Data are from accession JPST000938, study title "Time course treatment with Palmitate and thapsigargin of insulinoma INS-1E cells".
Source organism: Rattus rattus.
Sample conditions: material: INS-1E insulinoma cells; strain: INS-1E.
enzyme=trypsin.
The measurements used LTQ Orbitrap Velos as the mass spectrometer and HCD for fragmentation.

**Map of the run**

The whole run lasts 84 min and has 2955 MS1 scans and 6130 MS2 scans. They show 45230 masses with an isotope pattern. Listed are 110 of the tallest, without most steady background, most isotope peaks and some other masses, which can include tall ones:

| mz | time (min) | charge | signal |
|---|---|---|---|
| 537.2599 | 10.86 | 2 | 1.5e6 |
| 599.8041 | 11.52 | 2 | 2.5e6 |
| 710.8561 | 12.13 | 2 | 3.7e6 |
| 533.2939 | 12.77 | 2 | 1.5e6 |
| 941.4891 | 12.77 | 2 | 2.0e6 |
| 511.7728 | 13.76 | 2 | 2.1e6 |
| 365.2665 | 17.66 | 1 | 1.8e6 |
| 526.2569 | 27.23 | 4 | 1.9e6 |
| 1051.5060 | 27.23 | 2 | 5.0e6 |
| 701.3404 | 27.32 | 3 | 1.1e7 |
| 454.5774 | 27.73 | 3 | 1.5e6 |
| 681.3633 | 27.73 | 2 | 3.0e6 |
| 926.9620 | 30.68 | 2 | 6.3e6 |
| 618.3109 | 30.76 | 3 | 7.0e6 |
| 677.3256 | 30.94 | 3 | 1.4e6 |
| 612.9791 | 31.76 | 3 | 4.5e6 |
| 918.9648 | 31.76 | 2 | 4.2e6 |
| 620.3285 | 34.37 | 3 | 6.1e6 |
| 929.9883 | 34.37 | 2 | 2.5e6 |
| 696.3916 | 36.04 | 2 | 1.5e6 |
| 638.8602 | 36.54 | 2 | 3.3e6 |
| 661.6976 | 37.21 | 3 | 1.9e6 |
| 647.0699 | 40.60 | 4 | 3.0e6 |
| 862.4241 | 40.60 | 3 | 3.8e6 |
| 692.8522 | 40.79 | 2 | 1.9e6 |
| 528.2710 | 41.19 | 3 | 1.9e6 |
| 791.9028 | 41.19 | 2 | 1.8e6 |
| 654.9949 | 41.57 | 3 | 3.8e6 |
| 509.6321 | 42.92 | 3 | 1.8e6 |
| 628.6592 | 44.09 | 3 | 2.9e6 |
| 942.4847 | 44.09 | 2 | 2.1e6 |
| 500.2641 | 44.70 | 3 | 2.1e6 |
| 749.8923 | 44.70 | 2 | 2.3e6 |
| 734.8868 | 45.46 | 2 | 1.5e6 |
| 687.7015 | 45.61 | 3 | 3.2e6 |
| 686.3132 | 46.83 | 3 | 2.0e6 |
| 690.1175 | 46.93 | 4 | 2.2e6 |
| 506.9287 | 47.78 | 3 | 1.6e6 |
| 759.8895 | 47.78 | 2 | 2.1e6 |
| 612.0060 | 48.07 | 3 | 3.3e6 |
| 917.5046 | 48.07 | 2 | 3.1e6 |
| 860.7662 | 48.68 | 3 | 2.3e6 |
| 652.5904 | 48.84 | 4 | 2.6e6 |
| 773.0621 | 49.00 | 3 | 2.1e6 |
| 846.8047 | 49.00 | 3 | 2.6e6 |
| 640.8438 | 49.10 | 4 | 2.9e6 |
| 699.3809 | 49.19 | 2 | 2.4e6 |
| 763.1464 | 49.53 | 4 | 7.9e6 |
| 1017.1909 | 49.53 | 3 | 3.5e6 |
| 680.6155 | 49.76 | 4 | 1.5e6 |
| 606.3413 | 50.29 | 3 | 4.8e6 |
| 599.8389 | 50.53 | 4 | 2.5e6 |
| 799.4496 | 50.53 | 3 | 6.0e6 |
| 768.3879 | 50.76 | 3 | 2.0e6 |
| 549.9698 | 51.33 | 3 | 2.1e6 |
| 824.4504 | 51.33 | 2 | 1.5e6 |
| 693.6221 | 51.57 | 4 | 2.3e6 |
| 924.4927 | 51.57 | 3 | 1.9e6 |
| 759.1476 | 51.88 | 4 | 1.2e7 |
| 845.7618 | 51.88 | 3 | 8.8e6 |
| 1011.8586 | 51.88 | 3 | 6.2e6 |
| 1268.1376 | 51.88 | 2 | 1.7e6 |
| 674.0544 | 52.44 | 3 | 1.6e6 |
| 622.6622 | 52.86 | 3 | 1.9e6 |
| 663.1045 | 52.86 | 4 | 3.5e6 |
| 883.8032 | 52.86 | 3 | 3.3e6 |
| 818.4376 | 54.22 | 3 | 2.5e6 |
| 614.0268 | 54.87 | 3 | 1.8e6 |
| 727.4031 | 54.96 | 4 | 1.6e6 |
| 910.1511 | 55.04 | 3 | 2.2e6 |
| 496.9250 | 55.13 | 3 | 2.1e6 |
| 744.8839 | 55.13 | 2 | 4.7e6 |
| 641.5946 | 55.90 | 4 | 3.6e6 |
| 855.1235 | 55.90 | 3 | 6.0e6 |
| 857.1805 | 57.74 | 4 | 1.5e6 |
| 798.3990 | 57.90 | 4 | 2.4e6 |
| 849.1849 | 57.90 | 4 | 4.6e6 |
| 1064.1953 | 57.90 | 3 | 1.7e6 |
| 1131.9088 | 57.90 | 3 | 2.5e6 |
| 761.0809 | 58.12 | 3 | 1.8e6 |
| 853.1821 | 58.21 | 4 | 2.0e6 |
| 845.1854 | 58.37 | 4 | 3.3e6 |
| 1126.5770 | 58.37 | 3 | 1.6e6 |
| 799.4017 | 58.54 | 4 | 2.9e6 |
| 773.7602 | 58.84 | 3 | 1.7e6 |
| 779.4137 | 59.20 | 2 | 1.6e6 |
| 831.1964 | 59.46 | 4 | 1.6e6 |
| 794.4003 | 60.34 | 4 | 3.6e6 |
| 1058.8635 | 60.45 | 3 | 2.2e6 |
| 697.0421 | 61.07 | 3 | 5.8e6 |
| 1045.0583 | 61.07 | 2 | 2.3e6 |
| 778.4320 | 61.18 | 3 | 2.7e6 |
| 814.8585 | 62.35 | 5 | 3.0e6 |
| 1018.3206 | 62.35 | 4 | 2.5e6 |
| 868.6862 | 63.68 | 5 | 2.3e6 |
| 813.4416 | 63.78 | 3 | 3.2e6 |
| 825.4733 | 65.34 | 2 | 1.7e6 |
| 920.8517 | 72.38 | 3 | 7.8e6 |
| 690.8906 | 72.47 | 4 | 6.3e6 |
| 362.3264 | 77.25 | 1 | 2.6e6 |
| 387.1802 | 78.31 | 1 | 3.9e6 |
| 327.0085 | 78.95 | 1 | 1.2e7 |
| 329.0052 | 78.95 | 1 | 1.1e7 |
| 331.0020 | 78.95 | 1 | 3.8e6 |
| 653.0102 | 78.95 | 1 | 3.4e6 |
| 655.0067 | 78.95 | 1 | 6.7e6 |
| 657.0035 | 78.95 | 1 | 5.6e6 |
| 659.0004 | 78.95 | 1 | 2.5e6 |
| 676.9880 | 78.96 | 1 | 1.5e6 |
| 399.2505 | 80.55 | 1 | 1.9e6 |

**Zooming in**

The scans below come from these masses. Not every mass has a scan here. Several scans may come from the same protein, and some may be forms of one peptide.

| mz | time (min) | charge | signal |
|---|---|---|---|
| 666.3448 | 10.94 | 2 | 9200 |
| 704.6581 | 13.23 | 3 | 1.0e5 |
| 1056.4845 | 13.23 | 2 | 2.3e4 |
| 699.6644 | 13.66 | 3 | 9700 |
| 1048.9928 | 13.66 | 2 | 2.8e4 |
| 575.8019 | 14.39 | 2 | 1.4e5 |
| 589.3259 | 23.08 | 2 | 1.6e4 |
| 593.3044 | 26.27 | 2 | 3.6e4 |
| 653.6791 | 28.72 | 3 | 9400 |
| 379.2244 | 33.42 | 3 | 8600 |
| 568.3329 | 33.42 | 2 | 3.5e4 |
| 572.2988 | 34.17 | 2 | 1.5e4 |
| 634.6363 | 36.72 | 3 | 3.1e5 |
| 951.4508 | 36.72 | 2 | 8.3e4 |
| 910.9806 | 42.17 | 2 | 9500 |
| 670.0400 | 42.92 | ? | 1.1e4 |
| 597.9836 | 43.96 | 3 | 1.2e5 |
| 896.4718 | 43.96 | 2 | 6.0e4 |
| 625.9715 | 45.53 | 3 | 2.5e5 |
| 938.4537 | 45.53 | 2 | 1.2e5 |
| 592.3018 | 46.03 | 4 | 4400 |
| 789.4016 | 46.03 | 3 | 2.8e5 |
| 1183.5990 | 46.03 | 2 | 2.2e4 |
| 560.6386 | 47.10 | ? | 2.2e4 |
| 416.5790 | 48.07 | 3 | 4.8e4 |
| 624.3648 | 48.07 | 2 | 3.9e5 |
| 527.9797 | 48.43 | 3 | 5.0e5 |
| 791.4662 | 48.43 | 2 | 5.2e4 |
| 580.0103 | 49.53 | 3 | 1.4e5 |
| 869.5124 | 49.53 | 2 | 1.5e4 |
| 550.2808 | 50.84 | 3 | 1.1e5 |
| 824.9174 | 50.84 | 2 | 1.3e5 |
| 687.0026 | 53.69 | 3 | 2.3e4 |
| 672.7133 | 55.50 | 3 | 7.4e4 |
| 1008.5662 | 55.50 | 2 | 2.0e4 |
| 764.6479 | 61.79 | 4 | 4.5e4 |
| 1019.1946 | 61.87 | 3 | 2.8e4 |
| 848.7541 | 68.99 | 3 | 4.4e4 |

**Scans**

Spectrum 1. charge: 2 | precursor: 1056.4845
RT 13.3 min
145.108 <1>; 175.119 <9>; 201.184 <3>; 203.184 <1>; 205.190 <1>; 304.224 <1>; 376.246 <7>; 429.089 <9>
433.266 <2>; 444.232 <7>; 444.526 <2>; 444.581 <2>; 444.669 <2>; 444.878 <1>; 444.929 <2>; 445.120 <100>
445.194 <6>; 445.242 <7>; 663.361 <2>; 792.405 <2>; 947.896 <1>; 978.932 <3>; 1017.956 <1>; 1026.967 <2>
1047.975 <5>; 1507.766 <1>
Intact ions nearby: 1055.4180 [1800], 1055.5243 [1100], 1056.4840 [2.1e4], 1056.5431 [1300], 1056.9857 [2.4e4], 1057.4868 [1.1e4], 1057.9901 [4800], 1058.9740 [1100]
Interpretation: [iTRAQ8plex]-AGTEEEEEEEEQSRR - 0.90
Fragment matches: 175.119 y1+, 376.246 b1+, 1047.975 parent-NH3++, 433.266 b2+, 792.405 b5+, 663.361 b4+

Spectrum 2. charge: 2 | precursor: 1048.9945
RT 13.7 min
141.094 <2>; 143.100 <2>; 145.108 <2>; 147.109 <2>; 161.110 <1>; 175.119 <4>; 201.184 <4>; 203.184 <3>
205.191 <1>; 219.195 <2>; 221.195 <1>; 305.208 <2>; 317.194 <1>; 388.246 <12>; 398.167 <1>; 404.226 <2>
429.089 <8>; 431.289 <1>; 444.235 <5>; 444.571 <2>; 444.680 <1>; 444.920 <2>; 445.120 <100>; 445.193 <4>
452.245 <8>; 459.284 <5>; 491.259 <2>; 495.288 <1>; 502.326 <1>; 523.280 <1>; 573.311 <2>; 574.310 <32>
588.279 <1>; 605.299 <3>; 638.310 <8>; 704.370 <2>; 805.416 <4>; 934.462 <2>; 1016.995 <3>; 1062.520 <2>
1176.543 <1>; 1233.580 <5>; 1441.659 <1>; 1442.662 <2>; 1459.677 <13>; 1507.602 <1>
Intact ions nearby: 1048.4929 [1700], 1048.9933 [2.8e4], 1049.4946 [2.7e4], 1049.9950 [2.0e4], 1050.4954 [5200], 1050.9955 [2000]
Interpretation: [iTRAQ8plex]-M[Oxidation]ADPEGNQETVNSSAAR - 0.99
Fragment matches: 574.310 b3-CH4SO+, 1459.677 y14+, 638.310 b3+, 452.245 b1+, 1233.580 y12+, 459.284 b2-CH4SO+, 805.416 y8+, 175.119 y1+, 1016.995 parent-CH4SO++, 605.299 y6+, 1442.662 y14-NH3+, 491.259 y5+, 305.208 cleaved tag, 934.462 y9+, 704.370 y7+, 404.226 y4+, 1062.520 y10+, 317.194 y3+, 523.280 b2+, 398.167 internal-PEGN, 1441.659 y14-H2O+, 495.288 a2+, 588.279 y6-NH3+

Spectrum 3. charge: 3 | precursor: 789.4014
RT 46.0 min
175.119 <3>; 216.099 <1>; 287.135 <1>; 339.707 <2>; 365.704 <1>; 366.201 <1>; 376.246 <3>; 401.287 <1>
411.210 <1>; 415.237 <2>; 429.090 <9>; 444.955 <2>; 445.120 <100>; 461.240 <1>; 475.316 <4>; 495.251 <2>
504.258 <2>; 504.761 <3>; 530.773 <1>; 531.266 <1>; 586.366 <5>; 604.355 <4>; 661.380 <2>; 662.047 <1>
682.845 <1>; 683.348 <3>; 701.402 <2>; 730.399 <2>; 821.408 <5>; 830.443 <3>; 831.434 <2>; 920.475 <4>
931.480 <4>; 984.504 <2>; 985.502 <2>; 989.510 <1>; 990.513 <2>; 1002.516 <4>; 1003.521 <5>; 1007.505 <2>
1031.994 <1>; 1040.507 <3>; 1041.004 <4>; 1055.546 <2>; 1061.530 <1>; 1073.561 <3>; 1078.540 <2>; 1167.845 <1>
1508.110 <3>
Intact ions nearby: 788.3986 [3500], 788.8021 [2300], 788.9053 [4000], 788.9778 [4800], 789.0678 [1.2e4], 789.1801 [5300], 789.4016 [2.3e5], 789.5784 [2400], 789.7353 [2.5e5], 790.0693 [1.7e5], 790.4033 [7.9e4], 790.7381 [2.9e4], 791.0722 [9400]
Interpretation: [iTRAQ8plex]-AVEGC[Carbamidomethyl]VSASQAATEDGQLLR - 0.99
Fragment matches: 1003.521 y9+ iso1, 821.408 b5+, 586.366 y5+, 931.480 y8+, 920.475 b6+, 1002.516 y9+, 475.316 b2+, 604.355 b3+, 1073.561 y10+, 175.119 y1+, 376.246 b1+, 830.443 y7+, 701.402 y6+, 1007.505 b7+, 661.380 b4+, 985.502 y9-NH3+, 831.434 y7+ iso1, 1055.546 y10-H2O+, 1078.540 b8+, 984.504 y9-H2O+, 990.513 b7-H2O+ iso1, 287.135 internal-ASQ, 989.510 b7-H2O+, 401.287 y3+

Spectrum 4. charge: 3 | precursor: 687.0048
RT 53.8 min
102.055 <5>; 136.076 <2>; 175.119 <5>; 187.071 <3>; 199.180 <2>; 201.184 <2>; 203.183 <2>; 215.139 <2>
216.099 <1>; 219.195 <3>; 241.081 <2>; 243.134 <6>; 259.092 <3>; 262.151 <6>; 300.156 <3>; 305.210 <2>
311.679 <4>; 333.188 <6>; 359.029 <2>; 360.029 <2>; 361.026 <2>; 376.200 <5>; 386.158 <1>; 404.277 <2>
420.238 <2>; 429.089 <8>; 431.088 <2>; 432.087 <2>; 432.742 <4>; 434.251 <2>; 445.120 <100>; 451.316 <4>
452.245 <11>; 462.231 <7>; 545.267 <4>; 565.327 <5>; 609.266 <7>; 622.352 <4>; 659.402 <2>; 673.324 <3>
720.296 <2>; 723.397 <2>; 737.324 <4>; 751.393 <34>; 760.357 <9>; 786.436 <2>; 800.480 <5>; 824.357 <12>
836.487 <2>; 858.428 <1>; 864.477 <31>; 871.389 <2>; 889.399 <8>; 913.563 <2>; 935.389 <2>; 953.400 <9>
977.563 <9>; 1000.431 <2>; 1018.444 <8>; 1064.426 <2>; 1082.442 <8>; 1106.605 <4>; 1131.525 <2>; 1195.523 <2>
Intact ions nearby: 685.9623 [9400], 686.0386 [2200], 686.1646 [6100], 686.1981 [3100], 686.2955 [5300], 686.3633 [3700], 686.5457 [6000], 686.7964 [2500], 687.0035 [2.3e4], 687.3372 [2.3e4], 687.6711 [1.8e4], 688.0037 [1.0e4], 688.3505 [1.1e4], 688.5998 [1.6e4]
Interpretation: [iTRAQ8plex]-M[Oxidation]LGELLEESQM[Oxidation]EASR - 0.99
Fragment matches: 751.393 b4+, 864.477 b5+, 824.357 y7+, 452.245 b1+, 953.400 y8+, 760.357 y7-CH4SO+, 977.563 b6+, 1018.444 y9-CH4SO+, 1082.442 y9+, 889.399 y8-CH4SO+, 609.266 y5+, 462.231 y4+, 333.188 y3+, 262.151 y2+, 243.134 internal-EL, 565.327 b2+, 102.055 immonium E, 800.480 b5-CH4SO+, 175.119 y1+, 622.352 b3+, 737.324 y6+, 1106.605 b7+, 545.267 y5-CH4SO+, 300.156 internal-LGE, 259.092 internal-EE, 673.324 y6-CH4SO+, 187.071 internal-GE, 836.487 a5+, 215.139 internal-EL-CO, 305.210 cleaved tag, 1064.426 y9-H2O+, 1131.525 y10-CH4SO+, 913.563 b6-CH4SO+, 241.081 internal-EE-H2O, 1195.523 y10+, 935.389 y8-H2O+, 723.397 a4+, 720.296 y6-NH3+, 216.099 internal-SQ

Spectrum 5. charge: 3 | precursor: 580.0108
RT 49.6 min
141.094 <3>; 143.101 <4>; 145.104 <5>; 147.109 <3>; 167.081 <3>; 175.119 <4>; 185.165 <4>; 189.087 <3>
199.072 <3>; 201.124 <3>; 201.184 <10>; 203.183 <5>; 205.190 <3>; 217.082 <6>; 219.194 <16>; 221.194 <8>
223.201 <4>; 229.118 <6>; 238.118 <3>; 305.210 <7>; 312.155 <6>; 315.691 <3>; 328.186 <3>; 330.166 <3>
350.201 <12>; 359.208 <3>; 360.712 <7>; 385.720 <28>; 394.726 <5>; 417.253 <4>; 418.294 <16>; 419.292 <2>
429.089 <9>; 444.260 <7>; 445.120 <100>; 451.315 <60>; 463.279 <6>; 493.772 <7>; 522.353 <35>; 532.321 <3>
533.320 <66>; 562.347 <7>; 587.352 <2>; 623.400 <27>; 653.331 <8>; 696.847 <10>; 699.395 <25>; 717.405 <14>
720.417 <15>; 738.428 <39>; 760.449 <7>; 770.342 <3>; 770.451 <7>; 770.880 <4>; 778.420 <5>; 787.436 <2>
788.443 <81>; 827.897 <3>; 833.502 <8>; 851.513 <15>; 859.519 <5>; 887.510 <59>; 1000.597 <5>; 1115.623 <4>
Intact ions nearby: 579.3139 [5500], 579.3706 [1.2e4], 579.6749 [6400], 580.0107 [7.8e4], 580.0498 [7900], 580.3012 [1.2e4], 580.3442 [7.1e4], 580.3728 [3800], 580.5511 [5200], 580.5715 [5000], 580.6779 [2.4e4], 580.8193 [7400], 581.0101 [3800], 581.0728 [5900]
Interpretation: [iTRAQ8plex]-LDPSAVLDTAK[iTRAQ8plex] - 0.99
Fragment matches: 788.443 b5+, 533.320 b2+, 451.315 y1+, 887.510 b6+, 738.428 y4+, 522.353 y2+, 623.400 y3+, 699.395 b4-H2O+, 418.294 b1+, 851.513 y5+, 720.417 y4-H2O+, 717.405 b4+, 833.502 y5-H2O+, 305.210 cleaved tag, 760.449 a5+, 360.712 y4-H2O++, 217.082 internal-DT, 312.155 internal-LDT-H2O, 229.118 internal-LD, 859.519 a6+, 1000.597 b7+, 1115.623 b8+, 417.253 y5-H2O++, 330.166 internal-LDT, 328.186 internal-VLD, 189.087 internal-DT-CO, 199.072 internal-DT-H2O, 201.124 internal-LD-CO, 419.292 b1+ iso1

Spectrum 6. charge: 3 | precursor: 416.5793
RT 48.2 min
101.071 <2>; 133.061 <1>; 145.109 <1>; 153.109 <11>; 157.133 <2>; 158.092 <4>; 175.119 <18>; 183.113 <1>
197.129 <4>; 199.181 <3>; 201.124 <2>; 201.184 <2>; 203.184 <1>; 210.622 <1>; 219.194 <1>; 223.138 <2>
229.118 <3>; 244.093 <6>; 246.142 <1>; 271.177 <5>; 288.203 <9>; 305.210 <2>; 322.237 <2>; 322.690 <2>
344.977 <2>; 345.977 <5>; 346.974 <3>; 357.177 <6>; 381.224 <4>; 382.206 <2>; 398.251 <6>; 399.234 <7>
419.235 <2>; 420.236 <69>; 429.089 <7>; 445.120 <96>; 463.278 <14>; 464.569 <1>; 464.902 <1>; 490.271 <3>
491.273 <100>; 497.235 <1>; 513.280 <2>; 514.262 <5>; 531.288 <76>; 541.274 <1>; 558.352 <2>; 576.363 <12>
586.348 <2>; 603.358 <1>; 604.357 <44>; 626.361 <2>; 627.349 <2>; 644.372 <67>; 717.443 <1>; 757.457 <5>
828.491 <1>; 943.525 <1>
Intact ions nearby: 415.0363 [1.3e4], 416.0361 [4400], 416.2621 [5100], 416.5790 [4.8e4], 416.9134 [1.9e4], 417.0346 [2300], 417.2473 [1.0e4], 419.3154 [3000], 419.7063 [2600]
Interpretation: [iTRAQ8plex]-DALLDQIR - 0.99
Fragment matches: 491.273 b2+, 531.288 y4+, 420.236 b1+, 644.372 y5+, 604.357 b3+, 175.119 y1+, 463.278 a2+, 576.363 a3+, 288.203 y2+, 399.234 y3-NH3+, 398.251 y3-H2O+, 244.093 internal-DQ, 357.177 internal-LDQ, 757.457 y6+, 271.177 y2-NH3+, 514.262 y4-NH3+, 158.092 y1-NH3+, 229.118 internal-LD, 627.349 y5-NH3+, 322.690 y5++, 586.348 b3-H2O+, 101.071 immonium Q, 626.361 y5-H2O+, 201.124 internal-LD-CO, 305.210 cleaved tag, 513.280 y4-H2O+, 717.443 b4+, 828.491 y7+

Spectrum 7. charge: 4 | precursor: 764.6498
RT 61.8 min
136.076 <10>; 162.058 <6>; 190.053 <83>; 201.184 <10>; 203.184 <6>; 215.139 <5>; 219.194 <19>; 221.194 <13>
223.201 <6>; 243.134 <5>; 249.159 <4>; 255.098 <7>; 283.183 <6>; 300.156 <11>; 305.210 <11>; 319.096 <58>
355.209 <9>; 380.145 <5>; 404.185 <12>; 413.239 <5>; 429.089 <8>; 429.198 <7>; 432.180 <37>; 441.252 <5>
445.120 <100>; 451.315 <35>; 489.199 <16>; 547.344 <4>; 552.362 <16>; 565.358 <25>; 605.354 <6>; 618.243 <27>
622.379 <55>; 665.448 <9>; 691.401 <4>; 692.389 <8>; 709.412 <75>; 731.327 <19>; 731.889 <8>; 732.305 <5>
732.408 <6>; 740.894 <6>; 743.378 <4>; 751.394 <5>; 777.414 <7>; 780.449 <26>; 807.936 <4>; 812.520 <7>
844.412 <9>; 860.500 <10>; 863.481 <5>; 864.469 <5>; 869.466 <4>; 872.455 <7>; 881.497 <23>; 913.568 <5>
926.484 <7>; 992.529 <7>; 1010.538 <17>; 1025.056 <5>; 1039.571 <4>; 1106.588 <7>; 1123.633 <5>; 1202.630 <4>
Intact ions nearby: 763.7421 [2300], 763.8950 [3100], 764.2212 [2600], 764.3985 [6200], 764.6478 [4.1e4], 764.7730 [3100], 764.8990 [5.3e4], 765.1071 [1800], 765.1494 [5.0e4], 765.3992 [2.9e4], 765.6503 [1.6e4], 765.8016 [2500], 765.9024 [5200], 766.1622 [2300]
Interpretation: [Acetyl]-M[Oxidation]ELGELLYNK[iTRAQ8plex]SEYIETASGNK[iTRAQ8plex] - 0.99
Fragment matches: 190.053 b1+, 709.412 y4+, 319.096 b2+, 622.379 y3+, 432.180 b3+, 451.315 y1+, 618.243 b5+, 780.449 y5+, 565.358 y2+, 881.497 y6+, 731.327 b6+, 1010.538 y7+, 489.199 b4+, 404.185 a3+, 300.156 internal-ELG, 305.210 cleaved tag, 136.076 immonium Y, 355.209 y4++, 844.412 b7+, 692.389 y4-NH3+, 1106.588 y14++, 992.529 y7-H2O+, 429.198 internal-ELGE, 255.098 b2-CH4SO+, 777.414 b10++, 283.183 y2++, 162.058 a1+, 605.354 y3-NH3+, 215.139 internal-EL-CO, 863.481 y6-H2O+, 380.145 internal-SEY, 1123.633 y8+, 864.469 y6-NH3+, 413.239 internal-LGEL, 1025.056 y13++, 243.134 internal-EL, 441.252 y6++, 691.401 y4-H2O+, 743.378 y11-NH3++
Likely also present: [iTRAQ8plex]-ELLAEYQDLTFLTK[iTRAQ8plex] (3+), giving 547.344 b2+, 552.362 y2+, 665.448 y3+, 812.520 y4+, 860.500 b5+, 913.568 y5+

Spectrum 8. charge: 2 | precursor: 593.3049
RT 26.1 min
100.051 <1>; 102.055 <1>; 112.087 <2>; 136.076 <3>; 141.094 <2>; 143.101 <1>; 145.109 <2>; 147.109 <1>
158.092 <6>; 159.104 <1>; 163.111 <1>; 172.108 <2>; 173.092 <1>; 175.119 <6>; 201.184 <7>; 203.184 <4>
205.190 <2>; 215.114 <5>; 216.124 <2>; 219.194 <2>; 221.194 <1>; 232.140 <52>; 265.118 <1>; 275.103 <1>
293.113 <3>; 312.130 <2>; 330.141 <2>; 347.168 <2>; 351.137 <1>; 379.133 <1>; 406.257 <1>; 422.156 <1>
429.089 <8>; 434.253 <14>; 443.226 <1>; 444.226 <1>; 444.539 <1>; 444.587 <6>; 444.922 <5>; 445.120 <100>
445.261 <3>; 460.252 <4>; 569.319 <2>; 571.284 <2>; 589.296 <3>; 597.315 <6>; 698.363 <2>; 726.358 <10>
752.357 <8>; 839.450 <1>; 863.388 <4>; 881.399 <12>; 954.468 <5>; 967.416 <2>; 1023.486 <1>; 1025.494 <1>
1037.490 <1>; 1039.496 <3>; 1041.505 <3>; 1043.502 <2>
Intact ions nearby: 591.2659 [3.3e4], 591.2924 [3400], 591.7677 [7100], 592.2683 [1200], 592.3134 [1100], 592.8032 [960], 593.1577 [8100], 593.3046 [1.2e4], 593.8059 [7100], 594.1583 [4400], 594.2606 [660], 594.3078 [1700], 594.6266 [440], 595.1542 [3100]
Interpretation: [iTRAQ8plex]-EYEIDGR - 0.99
Fragment matches: 232.140 y2+, 434.253 b1+, 726.358 b3+, 752.357 y6+, 175.119 y1+, 158.092 y1-NH3+, 597.315 b2+, 954.468 b5+, 215.114 y2-NH3+, 460.252 y4+, 136.076 immonium Y, 293.113 internal-YE, 589.296 y5+, 112.087 immonium R-NH3, 330.141 y3-NH3+, 698.363 a3+, 347.168 y3+, 569.319 a2+, 571.284 y5-H2O+, 406.257 a1+, 102.055 immonium E, 265.118 internal-YE-CO, 275.103 internal-YE-H2O, 443.226 y4-NH3+, 839.450 b4+

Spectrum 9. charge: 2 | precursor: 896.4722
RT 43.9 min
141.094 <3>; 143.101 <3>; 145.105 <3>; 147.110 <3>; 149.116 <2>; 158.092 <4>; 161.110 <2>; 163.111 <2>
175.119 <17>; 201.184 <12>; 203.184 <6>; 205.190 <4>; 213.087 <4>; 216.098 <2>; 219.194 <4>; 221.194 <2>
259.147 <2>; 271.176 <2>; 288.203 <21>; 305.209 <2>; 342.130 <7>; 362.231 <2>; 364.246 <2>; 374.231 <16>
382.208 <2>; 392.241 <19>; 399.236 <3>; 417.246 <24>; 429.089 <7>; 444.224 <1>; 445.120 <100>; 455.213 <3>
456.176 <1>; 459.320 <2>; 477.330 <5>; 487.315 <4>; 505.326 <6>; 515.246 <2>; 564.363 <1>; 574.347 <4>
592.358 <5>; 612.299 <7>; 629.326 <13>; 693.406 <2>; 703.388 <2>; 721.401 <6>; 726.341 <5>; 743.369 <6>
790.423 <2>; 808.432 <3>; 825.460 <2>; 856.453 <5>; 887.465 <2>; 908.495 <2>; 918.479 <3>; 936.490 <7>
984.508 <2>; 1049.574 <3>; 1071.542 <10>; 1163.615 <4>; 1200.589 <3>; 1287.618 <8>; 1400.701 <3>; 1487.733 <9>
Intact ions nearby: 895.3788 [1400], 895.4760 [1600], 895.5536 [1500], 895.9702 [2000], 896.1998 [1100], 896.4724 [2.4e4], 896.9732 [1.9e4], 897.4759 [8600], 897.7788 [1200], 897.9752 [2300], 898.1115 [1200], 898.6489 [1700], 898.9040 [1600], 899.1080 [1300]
Interpretation: [iTRAQ8plex]-SLSESQLNPDELR - 0.99
Fragment matches: 417.246 y3+, 288.203 y2+, 392.241 b1+, 175.119 y1+, 629.326 y5+, 1071.542 y9+, 1487.733 b11-NH3+, 1287.618 y11+, 342.130 internal-PDE, 936.490 b6+, 612.299 y5-NH3+, 743.369 y6+, 721.401 b4+, 505.326 b2+, 726.341 y6-NH3+, 856.453 y7+, 592.358 b3+, 477.330 a2+, 1163.615 b8+, 487.315 b2-H2O+, 158.092 y1-NH3+, 574.347 b3-H2O+, 213.087 internal-PD, 1049.574 b7+, 1200.589 y10+, 918.479 b6-H2O+, 455.213 internal-PDEL, 808.432 b5+, 1400.701 y12+, 399.236 y3-H2O+, 984.508 y8+, 364.246 a1+, 271.176 y2-NH3+, 703.388 b4-H2O+, 887.465 parent-H2O++, 790.423 b5-H2O+, 693.406 a4+, 908.495 a6+, 515.246 y4-NH3+, 216.098 internal-SQ, 305.209 cleaved tag, 564.363 a3+, 456.176 internal-NPDE

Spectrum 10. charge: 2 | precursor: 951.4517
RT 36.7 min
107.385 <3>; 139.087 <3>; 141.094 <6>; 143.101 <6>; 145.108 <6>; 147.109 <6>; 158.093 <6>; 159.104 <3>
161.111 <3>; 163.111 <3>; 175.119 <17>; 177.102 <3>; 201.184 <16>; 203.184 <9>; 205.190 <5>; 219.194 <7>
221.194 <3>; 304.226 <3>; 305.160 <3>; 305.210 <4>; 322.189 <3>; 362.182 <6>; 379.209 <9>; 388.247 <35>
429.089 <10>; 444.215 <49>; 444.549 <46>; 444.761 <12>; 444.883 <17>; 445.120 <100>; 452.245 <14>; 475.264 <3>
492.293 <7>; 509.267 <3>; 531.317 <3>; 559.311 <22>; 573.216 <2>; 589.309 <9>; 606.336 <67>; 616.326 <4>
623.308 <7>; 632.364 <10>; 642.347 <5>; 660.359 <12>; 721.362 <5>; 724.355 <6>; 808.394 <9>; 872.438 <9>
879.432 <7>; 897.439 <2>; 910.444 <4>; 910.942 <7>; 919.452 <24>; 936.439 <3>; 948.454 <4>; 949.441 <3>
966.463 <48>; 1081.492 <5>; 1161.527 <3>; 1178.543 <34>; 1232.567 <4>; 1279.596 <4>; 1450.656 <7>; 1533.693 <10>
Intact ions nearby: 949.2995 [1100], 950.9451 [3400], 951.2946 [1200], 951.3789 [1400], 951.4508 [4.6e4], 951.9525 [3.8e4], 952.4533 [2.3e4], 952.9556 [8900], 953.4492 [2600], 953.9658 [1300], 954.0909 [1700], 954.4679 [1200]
Interpretation: [iTRAQ8plex]-M[Oxidation]GNTPDSASDNLGFR - 0.99
Fragment matches: 606.336 y5+, 966.463 y9+, 1178.543 y11+, 919.452 parent-CH4SO++, 559.311 b3-CH4SO+, 175.119 y1+, 452.245 b1+, 660.359 b4-CH4SO+, 379.209 y3+, 808.394 y7+, 589.309 y5-NH3+, 872.438 b6-CH4SO+, 623.308 b3+, 879.432 y8+, 492.293 y4+, 1450.656 y14+, 362.182 y3-NH3+, 724.355 b4+, 158.093 y1-NH3+, 721.362 y6+, 1081.492 y10+, 305.210 cleaved tag, 1279.596 y12+, 1232.567 b10-CH4SO+, 948.454 y9-H2O+, 305.160 y2-NH3+, 936.439 b6+, 949.441 y9-NH3+, 475.264 y4-NH3+, 1161.527 y11-NH3+, 509.267 b2+, 322.189 y2+, 573.216 internal-PDSASD

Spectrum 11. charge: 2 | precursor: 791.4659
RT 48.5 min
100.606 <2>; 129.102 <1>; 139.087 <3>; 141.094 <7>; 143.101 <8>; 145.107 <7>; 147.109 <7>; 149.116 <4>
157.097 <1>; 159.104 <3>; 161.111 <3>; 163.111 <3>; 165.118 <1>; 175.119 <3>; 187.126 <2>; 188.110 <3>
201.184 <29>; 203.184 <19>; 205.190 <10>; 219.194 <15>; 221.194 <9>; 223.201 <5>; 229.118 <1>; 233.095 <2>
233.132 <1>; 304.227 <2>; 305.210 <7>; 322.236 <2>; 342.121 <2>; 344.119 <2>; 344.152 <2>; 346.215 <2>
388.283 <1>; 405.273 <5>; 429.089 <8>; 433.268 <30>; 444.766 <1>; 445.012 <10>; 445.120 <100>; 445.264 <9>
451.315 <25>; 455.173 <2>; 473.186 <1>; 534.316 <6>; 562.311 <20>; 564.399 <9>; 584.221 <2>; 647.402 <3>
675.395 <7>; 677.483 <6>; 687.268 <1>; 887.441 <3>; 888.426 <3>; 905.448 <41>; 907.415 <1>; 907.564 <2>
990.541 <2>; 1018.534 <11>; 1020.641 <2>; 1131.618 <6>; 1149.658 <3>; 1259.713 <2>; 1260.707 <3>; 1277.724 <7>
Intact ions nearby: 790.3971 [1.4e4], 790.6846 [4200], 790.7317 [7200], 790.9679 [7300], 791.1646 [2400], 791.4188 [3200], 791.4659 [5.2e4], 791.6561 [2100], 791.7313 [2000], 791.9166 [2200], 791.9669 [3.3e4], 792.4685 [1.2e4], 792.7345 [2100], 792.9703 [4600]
Interpretation: [iTRAQ8plex]-QELDDILK[iTRAQ8plex] - 0.99
Fragment matches: 905.448 b5+, 433.268 b1+, 451.315 y1+, 562.311 b2+, 1018.534 b6+, 564.399 y2+, 445.264 y5-H2O++, 675.395 b3+, 305.210 cleaved tag, 677.483 y3+, 1131.618 b7+, 534.316 a2+, 405.273 a1+, 888.426 b5-NH3+, 887.441 b5-H2O+, 647.402 a3+, 1149.658 y7+, 990.541 a6+, 473.186 internal-ELDD

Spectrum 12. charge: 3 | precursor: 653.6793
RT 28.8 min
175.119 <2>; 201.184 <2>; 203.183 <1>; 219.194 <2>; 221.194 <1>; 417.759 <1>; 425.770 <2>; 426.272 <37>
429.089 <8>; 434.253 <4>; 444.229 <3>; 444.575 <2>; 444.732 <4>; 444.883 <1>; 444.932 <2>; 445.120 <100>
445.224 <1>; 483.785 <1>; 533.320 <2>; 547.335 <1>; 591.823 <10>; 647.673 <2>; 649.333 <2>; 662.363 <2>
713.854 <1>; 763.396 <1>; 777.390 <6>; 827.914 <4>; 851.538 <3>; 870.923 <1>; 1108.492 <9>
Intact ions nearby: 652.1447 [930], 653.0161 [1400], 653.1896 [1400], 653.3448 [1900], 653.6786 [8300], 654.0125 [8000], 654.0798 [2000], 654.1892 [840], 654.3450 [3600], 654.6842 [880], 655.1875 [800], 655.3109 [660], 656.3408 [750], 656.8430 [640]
Interpretation: [iTRAQ8plex]-EVEN[Deamidated]SEDPK[iTRAQ8plex]FR - 0.99
Fragment matches: 426.272 y4++, 591.823 y7++, 1108.492 b7+, 777.390 b4+, 434.253 b1+, 851.538 y4+, 662.363 b3+, 649.333 y8++, 533.320 b2+, 647.673 parent-H2O+++, 175.119 y1+, 483.785 y5++, 763.396 y10++, 417.759 y4-NH3++, 713.854 y9++

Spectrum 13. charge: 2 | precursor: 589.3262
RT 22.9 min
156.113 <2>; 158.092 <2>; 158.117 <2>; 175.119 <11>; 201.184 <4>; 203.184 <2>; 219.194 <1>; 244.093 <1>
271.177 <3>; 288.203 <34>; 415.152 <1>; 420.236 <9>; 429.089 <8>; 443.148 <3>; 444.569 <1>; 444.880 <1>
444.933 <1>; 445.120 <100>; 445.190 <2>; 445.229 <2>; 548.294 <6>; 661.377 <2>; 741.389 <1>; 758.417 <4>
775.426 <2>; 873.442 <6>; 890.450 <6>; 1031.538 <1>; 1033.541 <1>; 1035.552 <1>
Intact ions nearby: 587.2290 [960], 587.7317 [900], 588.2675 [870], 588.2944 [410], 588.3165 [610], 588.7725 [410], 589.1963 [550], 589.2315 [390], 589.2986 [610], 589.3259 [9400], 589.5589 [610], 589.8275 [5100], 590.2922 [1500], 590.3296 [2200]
Interpretation: [iTRAQ8plex]-DQINDIR - 0.99
Fragment matches: 288.203 y2+, 175.119 y1+, 420.236 b1+, 890.450 b5+, 548.294 b2+, 758.417 y6+, 271.177 y2-NH3+, 661.377 b3+, 158.092 y1-NH3+, 775.426 b4+, 741.389 y6-NH3+

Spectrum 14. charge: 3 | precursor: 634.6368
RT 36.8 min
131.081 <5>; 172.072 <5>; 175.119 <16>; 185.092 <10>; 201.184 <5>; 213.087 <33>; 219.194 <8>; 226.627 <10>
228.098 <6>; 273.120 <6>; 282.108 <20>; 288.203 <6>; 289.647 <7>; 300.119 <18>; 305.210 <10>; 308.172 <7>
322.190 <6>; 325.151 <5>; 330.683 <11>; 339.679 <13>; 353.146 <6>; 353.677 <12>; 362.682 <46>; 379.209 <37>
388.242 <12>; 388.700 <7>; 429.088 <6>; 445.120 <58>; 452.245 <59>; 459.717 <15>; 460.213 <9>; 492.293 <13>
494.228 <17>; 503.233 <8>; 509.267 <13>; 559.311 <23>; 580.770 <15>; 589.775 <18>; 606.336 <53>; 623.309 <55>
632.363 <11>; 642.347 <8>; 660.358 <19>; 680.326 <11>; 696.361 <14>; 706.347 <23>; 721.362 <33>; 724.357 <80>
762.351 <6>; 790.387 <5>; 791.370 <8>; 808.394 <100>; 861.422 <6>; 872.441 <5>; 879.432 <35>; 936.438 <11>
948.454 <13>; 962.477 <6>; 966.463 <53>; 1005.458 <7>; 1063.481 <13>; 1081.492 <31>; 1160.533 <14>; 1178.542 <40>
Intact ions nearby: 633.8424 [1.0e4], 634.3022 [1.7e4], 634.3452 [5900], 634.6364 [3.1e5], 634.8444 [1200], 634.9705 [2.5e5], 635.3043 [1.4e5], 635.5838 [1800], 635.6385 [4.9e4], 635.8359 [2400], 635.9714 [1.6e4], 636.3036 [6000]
The same neutral mass as scan 10, at another charge and at about the same time. Recurring here: scan 10's y4+, y5+, y6+, y7+, y8+, y9+, y10+ and y11+.
Interpretation: [iTRAQ8plex]-M[Oxidation]GNTPDSASDNLGFR - 0.99
Fragment matches: 808.394 y7+, 724.357 b4+, 452.245 b1+, 623.309 b3+, 966.463 y9+, 606.336 y5+, 1178.542 y11+, 379.209 y3+, 879.432 y8+, 213.087 internal-PD, 721.362 y6+, 1081.492 y10+, 559.311 b3-CH4SO+, 706.347 b4-H2O+, 282.108 internal-PDS-H2O, 660.358 b4-CH4SO+, 300.119 internal-PDS, 589.775 y11++, 175.119 y1+, 580.770 y11-H2O++, 696.361 a4+, 1160.533 y11-H2O+, 492.293 y4+, 509.267 b2+, 1063.481 y10-H2O+, 948.454 y9-H2O+, 936.438 b6+, 185.092 internal-PD-CO, 305.210 cleaved tag, 791.370 y7-NH3+, 1005.458 b7-H2O+, 322.190 y2+, 273.120 internal-GNT, 861.422 y8-H2O+, 172.072 internal-GN, 790.387 y7-H2O+, 872.441 b6-CH4SO+

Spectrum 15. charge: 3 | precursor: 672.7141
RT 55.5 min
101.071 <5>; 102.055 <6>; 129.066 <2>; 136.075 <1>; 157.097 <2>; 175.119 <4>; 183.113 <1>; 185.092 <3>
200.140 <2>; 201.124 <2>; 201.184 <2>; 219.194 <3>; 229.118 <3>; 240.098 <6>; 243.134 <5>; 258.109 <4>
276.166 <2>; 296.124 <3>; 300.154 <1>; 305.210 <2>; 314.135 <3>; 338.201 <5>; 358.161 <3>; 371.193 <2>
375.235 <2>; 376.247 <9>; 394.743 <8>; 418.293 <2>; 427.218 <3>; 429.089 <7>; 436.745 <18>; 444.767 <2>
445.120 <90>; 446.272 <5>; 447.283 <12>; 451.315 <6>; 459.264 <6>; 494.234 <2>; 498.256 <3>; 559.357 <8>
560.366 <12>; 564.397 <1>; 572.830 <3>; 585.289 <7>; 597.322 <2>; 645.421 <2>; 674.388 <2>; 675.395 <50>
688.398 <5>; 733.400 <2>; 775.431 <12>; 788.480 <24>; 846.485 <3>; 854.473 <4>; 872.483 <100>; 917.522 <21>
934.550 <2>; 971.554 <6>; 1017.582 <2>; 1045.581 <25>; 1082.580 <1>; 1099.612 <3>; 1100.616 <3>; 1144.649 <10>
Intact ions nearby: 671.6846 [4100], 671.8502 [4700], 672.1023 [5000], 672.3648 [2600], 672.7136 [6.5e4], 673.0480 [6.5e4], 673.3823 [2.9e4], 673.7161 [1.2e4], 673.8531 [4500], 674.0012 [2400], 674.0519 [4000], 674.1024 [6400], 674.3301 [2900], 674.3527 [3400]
Interpretation: [iTRAQ8plex]-AALDLEQVPSELAVTR - 0.99
Fragment matches: 872.483 y8+, 675.395 b4+, 1045.581 b7+, 788.480 b5+, 917.522 b6+, 436.745 y8++, 447.283 b2+, 560.366 b3+, 775.431 y7+, 1144.649 b8+, 376.247 b1+, 559.357 y5+, 971.554 y9+, 240.098 internal-EQ-H2O, 102.055 immonium E, 446.272 y4+, 101.071 immonium Q, 688.398 y6+, 243.134 internal-LE, 854.473 y8-H2O+, 258.109 internal-EQ, 175.119 y1+, 314.135 internal-PSE, 498.256 internal-PSELA, 427.218 internal-PSEL, 229.118 internal-LD, 296.124 internal-PSE-H2O, 185.092 internal-PS, 358.161 internal-DLE, 1100.616 y10+ iso1, 1099.612 y10+, 305.210 cleaved tag, 375.235 y3+, 157.097 internal-PS-CO, 1017.582 a7+, 276.166 y2+, 201.124 internal-VT, 371.193 internal-LEQ, 597.322 internal-PSELAV, 183.113 internal-VT-H2O, 1082.580 y10-NH3+, 300.154 internal-ALD

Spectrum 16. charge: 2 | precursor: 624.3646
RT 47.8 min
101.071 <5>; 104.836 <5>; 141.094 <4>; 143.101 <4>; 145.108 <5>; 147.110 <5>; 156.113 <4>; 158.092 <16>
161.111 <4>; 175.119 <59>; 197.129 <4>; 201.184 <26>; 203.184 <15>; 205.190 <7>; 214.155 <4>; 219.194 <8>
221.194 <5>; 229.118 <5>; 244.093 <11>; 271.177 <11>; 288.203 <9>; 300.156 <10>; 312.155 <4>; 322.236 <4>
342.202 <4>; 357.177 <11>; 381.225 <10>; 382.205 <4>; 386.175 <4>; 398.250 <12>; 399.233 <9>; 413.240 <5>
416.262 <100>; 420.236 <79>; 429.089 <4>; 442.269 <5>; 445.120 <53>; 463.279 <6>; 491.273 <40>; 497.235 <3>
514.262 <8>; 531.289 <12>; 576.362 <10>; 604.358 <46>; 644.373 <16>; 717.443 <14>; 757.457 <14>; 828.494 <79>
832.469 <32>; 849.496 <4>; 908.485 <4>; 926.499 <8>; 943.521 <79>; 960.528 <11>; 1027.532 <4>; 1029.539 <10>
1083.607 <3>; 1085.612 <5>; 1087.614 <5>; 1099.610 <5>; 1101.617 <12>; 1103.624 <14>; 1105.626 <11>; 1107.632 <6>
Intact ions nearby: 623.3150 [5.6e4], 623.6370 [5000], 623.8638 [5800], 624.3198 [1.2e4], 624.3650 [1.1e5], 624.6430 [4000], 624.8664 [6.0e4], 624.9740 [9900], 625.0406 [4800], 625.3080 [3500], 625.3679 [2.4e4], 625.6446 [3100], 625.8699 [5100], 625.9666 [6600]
Same neutral mass as scan 6, in a different charge state and at about the same time. The peaks in common include that scan's b3+, b4+, y1+, y2+, y4+, y5+, y6+ and y7+.
Interpretation: [iTRAQ8plex]-DALLDQIR - 0.99
Fragment matches: 416.262 y3+, 420.236 b1+, 828.494 y7+, 175.119 y1+, 604.358 b3+, 491.273 b2+, 832.469 b5+, 644.373 y5+, 158.092 y1-NH3+, 757.457 y6+, 717.443 b4+, 531.289 y4+, 398.250 y3-H2O+, 357.177 internal-LDQ, 271.177 y2-NH3+, 960.528 b6+, 244.093 internal-DQ, 576.362 a3+, 399.233 y3-NH3+, 288.203 y2+, 514.262 y4-NH3+, 463.279 a2+, 229.118 internal-LD, 413.240 internal-ALLD, 101.071 immonium Q, 342.202 internal-LLD

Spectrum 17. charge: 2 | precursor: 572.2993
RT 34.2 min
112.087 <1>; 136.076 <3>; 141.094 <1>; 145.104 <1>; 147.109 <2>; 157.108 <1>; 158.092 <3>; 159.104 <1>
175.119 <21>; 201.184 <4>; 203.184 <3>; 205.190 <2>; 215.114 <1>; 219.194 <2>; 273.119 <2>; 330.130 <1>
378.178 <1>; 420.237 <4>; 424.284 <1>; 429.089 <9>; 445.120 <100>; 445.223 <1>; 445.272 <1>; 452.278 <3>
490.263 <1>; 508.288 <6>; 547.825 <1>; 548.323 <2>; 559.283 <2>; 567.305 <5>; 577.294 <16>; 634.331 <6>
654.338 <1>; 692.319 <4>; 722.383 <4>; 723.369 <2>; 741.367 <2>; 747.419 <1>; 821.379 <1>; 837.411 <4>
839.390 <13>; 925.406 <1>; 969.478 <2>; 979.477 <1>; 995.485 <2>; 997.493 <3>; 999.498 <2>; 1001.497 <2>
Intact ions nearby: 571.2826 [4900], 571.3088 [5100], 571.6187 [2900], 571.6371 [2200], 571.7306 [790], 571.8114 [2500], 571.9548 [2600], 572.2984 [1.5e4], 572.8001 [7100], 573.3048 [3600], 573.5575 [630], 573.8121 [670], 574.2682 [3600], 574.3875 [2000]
Interpretation: [iTRAQ8plex]-FDSSLDR - 0.99
Fragment matches: 175.119 y1+, 577.294 y5+, 567.305 b2+, 692.319 y6+, 158.092 y1-NH3+, 452.278 b1+, 273.119 y2-NH3+, 723.369 b4-H2O+, 741.367 b4+, 969.478 b6+, 559.283 y5-H2O+, 112.087 immonium R-NH3, 654.338 b3+, 424.284 a1+, 490.263 y4+, 157.108 y1-H2O+

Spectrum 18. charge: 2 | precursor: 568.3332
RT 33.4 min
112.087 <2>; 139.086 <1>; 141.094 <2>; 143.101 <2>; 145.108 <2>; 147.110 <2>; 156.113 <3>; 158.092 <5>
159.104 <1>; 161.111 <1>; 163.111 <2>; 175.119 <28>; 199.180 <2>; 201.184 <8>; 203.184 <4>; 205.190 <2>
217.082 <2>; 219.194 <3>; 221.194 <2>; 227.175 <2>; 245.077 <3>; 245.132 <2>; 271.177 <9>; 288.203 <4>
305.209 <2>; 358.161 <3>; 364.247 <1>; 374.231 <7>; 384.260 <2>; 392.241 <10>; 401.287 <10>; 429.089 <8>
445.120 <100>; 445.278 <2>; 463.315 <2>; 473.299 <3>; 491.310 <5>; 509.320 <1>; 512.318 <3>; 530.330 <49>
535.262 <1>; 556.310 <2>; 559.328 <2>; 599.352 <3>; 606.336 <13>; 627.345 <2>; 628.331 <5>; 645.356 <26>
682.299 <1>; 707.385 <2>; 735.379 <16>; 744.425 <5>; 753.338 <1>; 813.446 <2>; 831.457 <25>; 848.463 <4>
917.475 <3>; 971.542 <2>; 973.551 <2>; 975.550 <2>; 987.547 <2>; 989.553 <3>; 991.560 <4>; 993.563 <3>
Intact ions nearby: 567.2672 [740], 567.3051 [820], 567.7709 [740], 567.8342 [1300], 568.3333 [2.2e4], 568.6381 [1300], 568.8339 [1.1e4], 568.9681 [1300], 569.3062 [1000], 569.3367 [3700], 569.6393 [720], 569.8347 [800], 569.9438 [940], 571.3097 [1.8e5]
Interpretation: [iTRAQ8plex]-SVDEILR - 0.99
Fragment matches: 530.330 y4+, 175.119 y1+, 645.356 y5+, 735.379 b4+, 606.336 b3+, 401.287 y3+, 392.241 b1+, 271.177 y2-NH3+, 628.331 y5-NH3+, 744.425 y6+, 491.310 b2+, 158.092 y1-NH3+, 848.463 b5+, 288.203 y2+, 512.318 y4-H2O+, 245.077 internal-DE, 473.299 b2-H2O+, 358.161 internal-DEI, 463.315 a2+, 384.260 y3-NH3+, 559.328 parent-H2O++, 707.385 a4+, 217.082 internal-DE-CO, 227.175 internal-IL, 112.087 immonium R-NH3, 627.345 y5-H2O+, 199.180 internal-IL-CO, 305.209 cleaved tag, 364.247 a1+

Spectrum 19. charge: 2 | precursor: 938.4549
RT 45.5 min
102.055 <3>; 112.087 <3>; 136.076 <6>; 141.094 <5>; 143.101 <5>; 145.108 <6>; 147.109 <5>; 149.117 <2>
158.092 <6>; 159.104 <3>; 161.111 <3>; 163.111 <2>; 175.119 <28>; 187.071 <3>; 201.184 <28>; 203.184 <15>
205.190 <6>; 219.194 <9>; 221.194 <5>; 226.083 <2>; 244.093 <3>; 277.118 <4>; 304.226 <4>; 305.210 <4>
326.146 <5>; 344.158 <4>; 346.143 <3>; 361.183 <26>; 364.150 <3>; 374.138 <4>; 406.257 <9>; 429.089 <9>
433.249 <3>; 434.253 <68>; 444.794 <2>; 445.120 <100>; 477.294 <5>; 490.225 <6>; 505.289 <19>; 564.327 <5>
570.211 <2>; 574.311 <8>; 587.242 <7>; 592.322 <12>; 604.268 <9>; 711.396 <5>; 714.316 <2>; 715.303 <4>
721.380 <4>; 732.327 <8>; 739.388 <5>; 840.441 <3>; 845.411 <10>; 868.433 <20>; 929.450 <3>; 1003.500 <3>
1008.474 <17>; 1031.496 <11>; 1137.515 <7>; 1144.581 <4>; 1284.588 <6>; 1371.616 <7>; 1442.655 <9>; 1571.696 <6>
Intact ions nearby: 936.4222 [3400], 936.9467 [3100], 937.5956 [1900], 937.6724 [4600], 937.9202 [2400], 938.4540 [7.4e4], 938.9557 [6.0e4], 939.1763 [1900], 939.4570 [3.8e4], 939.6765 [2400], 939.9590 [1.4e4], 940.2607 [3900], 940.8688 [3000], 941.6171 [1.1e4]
Interpretation: [iTRAQ8plex]-EASFEYLQNEGER - 0.99
Fragment matches: 434.253 b1+, 175.119 y1+, 361.183 y3+, 868.433 b5+, 505.289 b2+, 1008.474 y8+, 592.322 b3+, 1031.496 b6+, 845.411 y7+, 406.257 a1+, 604.268 y5+, 1442.655 y12+, 732.327 y6+, 574.311 b3-H2O+, 1371.616 y11+, 1137.515 y9+, 587.242 y5-NH3+, 158.092 y1-NH3+, 136.076 immonium Y, 490.225 y4+, 1284.588 y10+, 739.388 b4+, 711.396 a4+, 477.294 a2+, 564.327 a3+, 715.303 y6-NH3+, 721.380 b4-H2O+, 305.210 cleaved tag, 344.158 y3-NH3+, 277.118 internal-FE, 1144.581 b7+, 840.441 a5+, 1003.500 a6+, 346.143 internal-SFE-H2O, 244.093 internal-NE, 364.150 internal-SFE, 102.055 immonium E, 929.450 parent-H2O++, 187.071 internal-EG, 112.087 immonium R-NH3, 226.083 internal-NE-H2O, 714.316 y6-H2O+

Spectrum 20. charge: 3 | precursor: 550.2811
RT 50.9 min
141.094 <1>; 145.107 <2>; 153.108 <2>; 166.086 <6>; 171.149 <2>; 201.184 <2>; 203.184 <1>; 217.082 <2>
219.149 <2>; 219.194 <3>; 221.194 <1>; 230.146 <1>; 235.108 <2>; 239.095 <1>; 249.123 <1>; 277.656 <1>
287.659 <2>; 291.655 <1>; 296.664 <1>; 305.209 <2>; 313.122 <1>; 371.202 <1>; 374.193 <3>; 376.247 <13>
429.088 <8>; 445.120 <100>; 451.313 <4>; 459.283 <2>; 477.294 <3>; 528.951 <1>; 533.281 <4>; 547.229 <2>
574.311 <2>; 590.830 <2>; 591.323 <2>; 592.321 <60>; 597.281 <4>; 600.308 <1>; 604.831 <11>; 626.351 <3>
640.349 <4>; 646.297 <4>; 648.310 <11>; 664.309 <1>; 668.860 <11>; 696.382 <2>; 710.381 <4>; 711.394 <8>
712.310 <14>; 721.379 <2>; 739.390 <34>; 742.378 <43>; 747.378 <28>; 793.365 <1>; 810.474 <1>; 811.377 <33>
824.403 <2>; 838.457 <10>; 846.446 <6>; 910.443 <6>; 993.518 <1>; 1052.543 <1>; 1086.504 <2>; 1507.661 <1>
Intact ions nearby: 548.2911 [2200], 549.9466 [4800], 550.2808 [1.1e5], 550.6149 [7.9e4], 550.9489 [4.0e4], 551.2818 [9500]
Interpretation: [iTRAQ8plex]-ATDFVVDRAGM[Oxidation]F - 0.99
Fragment matches: 592.321 b3+, 742.378 b11++, 739.390 b4+, 811.377 y7+, 747.378 y7-CH4SO+, 712.310 y6+, 376.247 b1+, 604.831 b8++, 648.310 y6-CH4SO+, 668.860 b10++, 838.457 b5+, 711.394 a4+, 166.086 y1+, 846.446 y8-CH4SO+, 910.443 y8+, 640.349 b9++, 597.281 y5+, 533.281 y5-CH4SO+, 477.294 b2+, 217.082 internal-TD, 459.283 b2-H2O+, 305.209 cleaved tag, 574.311 b3-H2O+, 721.379 b4-H2O+, 993.518 y9-CH4SO+, 810.474 a5+, 528.951 parent-CH4SO+++, 371.202 internal-VDR, 1052.543 b7+, 313.122 y2+, 793.365 y7-H2O+, 249.123 y2-CH4SO+

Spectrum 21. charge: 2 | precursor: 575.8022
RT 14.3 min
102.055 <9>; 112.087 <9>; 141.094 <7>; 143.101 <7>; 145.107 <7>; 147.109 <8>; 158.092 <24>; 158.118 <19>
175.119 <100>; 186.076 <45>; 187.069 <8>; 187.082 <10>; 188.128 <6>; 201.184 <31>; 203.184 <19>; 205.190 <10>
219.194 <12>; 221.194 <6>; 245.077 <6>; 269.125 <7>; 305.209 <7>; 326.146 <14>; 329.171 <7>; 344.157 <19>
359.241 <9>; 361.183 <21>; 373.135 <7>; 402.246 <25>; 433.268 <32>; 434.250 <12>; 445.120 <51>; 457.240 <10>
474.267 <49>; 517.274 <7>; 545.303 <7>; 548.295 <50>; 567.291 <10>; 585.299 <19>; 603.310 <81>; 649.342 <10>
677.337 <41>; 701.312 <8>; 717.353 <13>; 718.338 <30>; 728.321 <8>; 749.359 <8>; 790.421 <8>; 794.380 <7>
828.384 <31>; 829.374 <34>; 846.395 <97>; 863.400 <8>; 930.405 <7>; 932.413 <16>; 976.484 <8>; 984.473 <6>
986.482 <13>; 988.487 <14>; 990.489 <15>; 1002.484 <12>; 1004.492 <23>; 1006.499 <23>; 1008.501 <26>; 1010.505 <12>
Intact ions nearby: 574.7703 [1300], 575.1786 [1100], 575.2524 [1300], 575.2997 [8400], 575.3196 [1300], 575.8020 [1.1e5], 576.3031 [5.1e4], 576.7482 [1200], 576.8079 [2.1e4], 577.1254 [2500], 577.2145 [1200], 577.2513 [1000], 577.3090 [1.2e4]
Interpretation: [iTRAQ8plex]-QDELGER - 0.99
Fragment matches: 175.119 y1+, 603.310 y5+, 548.295 b2+, 474.267 y4+, 677.337 b3+, 433.268 b1+, 718.338 y6+, 158.092 y1-NH3+, 361.183 y3+, 344.157 y3-NH3+, 585.299 y5-H2O+, 457.240 y4-NH3+, 567.291 parent-NH3++, 649.342 a3+, 102.055 immonium E, 112.087 immonium R-NH3, 790.421 b4+, 976.484 b6+, 701.312 y6-NH3+, 187.069 internal-GE, 305.209 cleaved tag, 245.077 internal-DE

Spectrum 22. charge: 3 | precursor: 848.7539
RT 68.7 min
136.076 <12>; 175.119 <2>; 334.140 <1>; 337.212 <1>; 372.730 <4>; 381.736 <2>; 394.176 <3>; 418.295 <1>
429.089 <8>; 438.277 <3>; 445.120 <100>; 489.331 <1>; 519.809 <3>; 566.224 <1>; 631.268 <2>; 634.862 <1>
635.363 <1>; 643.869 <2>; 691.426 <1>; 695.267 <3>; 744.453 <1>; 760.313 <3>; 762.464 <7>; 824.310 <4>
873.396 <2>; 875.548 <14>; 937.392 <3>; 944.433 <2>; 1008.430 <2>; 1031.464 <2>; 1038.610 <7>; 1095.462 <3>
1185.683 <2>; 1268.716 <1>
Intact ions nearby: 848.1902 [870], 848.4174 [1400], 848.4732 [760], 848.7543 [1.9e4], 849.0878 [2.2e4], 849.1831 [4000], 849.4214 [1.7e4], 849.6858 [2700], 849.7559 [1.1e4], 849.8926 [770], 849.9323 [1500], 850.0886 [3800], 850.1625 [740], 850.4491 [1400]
Interpretation: [iTRAQ8plex]-LATTALYFTYSALEEEM[Oxidation]DR - 0.99
Fragment matches: 875.548 b6+, 136.076 immonium Y, 762.464 b5+, 1038.610 b7+, 824.310 y6+, 937.392 y7+, 1095.462 y9+, 695.267 y5+, 760.313 y6-CH4SO+, 1031.464 y9-CH4SO+, 873.396 y7-CH4SO+, 944.433 y8-CH4SO+, 1008.430 y8+, 175.119 y1+, 1185.683 b8+, 631.268 y5-CH4SO+, 566.224 y4+, 418.295 b1+, 1268.716 b9-H2O+, 691.426 b4+, 744.453 b5-H2O+, 489.331 b2+

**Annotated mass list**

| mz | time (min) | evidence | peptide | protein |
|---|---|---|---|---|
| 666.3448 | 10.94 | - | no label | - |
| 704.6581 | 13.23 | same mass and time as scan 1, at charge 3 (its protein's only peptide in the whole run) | [iTRAQ8plex]-AGTEEEEEEEEQSRR | Psmg1 (rests on one peptide) |
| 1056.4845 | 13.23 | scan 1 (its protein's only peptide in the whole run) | [iTRAQ8plex]-AGTEEEEEEEEQSRR | Psmg1 (rests on one peptide) |
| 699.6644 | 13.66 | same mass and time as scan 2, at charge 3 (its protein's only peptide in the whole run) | [iTRAQ8plex]-M[Oxidation]ADPEGNQETVNSSAAR | Trip12 (rests on one peptide) |
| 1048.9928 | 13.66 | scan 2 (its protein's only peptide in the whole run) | [iTRAQ8plex]-M[Oxidation]ADPEGNQETVNSSAAR | Trip12 (rests on one peptide) |
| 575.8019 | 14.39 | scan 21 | [iTRAQ8plex]-QDELGER | Sf3b3 |
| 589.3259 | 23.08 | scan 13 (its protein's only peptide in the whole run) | [iTRAQ8plex]-DQINDIR | Cip2a (rests on one peptide) |
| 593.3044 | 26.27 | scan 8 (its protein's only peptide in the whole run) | [iTRAQ8plex]-EYEIDGR | Dlg4 (rests on one peptide) |
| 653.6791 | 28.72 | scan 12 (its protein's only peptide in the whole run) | [iTRAQ8plex]-EVEN[Deamidated]SEDPK[iTRAQ8plex]FR | Vcl (rests on one peptide) |
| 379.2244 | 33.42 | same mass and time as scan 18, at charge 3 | [iTRAQ8plex]-SVDEILR | Prdx1 |
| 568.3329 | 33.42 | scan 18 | [iTRAQ8plex]-SVDEILR | Prdx1 |
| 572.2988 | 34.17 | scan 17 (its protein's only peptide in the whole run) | [iTRAQ8plex]-FDSSLDR | Fkbp4 (rests on one peptide) |
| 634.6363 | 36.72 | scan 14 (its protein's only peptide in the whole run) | [iTRAQ8plex]-M[Oxidation]GNTPDSASDNLGFR | Sumf2 (rests on one peptide) |
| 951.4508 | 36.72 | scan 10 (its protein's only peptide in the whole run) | [iTRAQ8plex]-M[Oxidation]GNTPDSASDNLGFR | Sumf2 (rests on one peptide) |
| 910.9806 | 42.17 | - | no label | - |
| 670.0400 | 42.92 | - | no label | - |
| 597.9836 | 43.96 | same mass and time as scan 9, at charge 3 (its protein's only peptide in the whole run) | [iTRAQ8plex]-SLSESQLNPDELR | Gdf15 (rests on one peptide) |
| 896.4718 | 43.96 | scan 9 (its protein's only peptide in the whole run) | [iTRAQ8plex]-SLSESQLNPDELR | Gdf15 (rests on one peptide) |
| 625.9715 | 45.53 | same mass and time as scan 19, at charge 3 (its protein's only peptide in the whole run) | [iTRAQ8plex]-EASFEYLQNEGER | Acaca (rests on one peptide) |
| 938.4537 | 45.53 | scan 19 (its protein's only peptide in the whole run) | [iTRAQ8plex]-EASFEYLQNEGER | Acaca (rests on one peptide) |
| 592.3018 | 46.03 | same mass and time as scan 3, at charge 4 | [iTRAQ8plex]-AVEGC[Carbamidomethyl]VSASQAATEDGQLLR | Tln1 |
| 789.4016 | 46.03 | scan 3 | [iTRAQ8plex]-AVEGC[Carbamidomethyl]VSASQAATEDGQLLR | Tln1 |
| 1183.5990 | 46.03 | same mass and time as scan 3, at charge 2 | [iTRAQ8plex]-AVEGC[Carbamidomethyl]VSASQAATEDGQLLR | Tln1 |
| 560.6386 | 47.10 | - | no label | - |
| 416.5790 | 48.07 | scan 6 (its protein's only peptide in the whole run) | [iTRAQ8plex]-DALLDQIR | Wasl (rests on one peptide) |
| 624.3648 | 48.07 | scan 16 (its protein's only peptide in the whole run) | [iTRAQ8plex]-DALLDQIR | Wasl (rests on one peptide) |
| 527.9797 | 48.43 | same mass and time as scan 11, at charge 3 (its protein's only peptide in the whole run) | [iTRAQ8plex]-QELDDILK[iTRAQ8plex] | Chd4 (rests on one peptide) |
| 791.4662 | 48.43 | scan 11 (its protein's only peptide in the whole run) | [iTRAQ8plex]-QELDDILK[iTRAQ8plex] | Chd4 (rests on one peptide) |
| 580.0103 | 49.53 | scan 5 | [iTRAQ8plex]-LDPSAVLDTAK[iTRAQ8plex] | Lrpprc |
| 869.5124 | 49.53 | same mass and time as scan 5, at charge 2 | [iTRAQ8plex]-LDPSAVLDTAK[iTRAQ8plex] | Lrpprc |
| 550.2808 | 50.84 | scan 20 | [iTRAQ8plex]-ATDFVVDRAGM[Oxidation]F | Idh2 |
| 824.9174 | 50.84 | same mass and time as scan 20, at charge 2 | [iTRAQ8plex]-ATDFVVDRAGM[Oxidation]F | Idh2 |
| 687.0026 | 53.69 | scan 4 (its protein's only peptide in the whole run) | [iTRAQ8plex]-M[Oxidation]LGELLEESQM[Oxidation]EASR | Tnip1 (rests on one peptide) |
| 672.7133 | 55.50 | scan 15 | [iTRAQ8plex]-AALDLEQVPSELAVTR | Lrpprc |
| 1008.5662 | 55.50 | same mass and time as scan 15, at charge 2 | [iTRAQ8plex]-AALDLEQVPSELAVTR | Lrpprc |
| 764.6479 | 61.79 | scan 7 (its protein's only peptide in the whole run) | [Acetyl]-M[Oxidation]ELGELLYNK[iTRAQ8plex]SEYIETASGNK[iTRAQ8plex] | Dctn5 (rests on one peptide) |
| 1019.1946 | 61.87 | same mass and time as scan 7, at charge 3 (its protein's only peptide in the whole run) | [Acetyl]-M[Oxidation]ELGELLYNK[iTRAQ8plex]SEYIETASGNK[iTRAQ8plex] | Dctn5 (rests on one peptide) |
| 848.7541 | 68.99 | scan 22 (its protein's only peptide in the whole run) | [iTRAQ8plex]-LATTALYFTYSALEEEM[Oxidation]DR | Hmox2 (rests on one peptide) |

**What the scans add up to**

- Scans 5 and 15: 2 peptides of Leucine-rich PPR motif-containing protein, mitochondrial (Lrpprc, Q5SGE0, Rattus norvegicus). These scans cover residues 739-749 and 1128-1143 of its 1392 residues.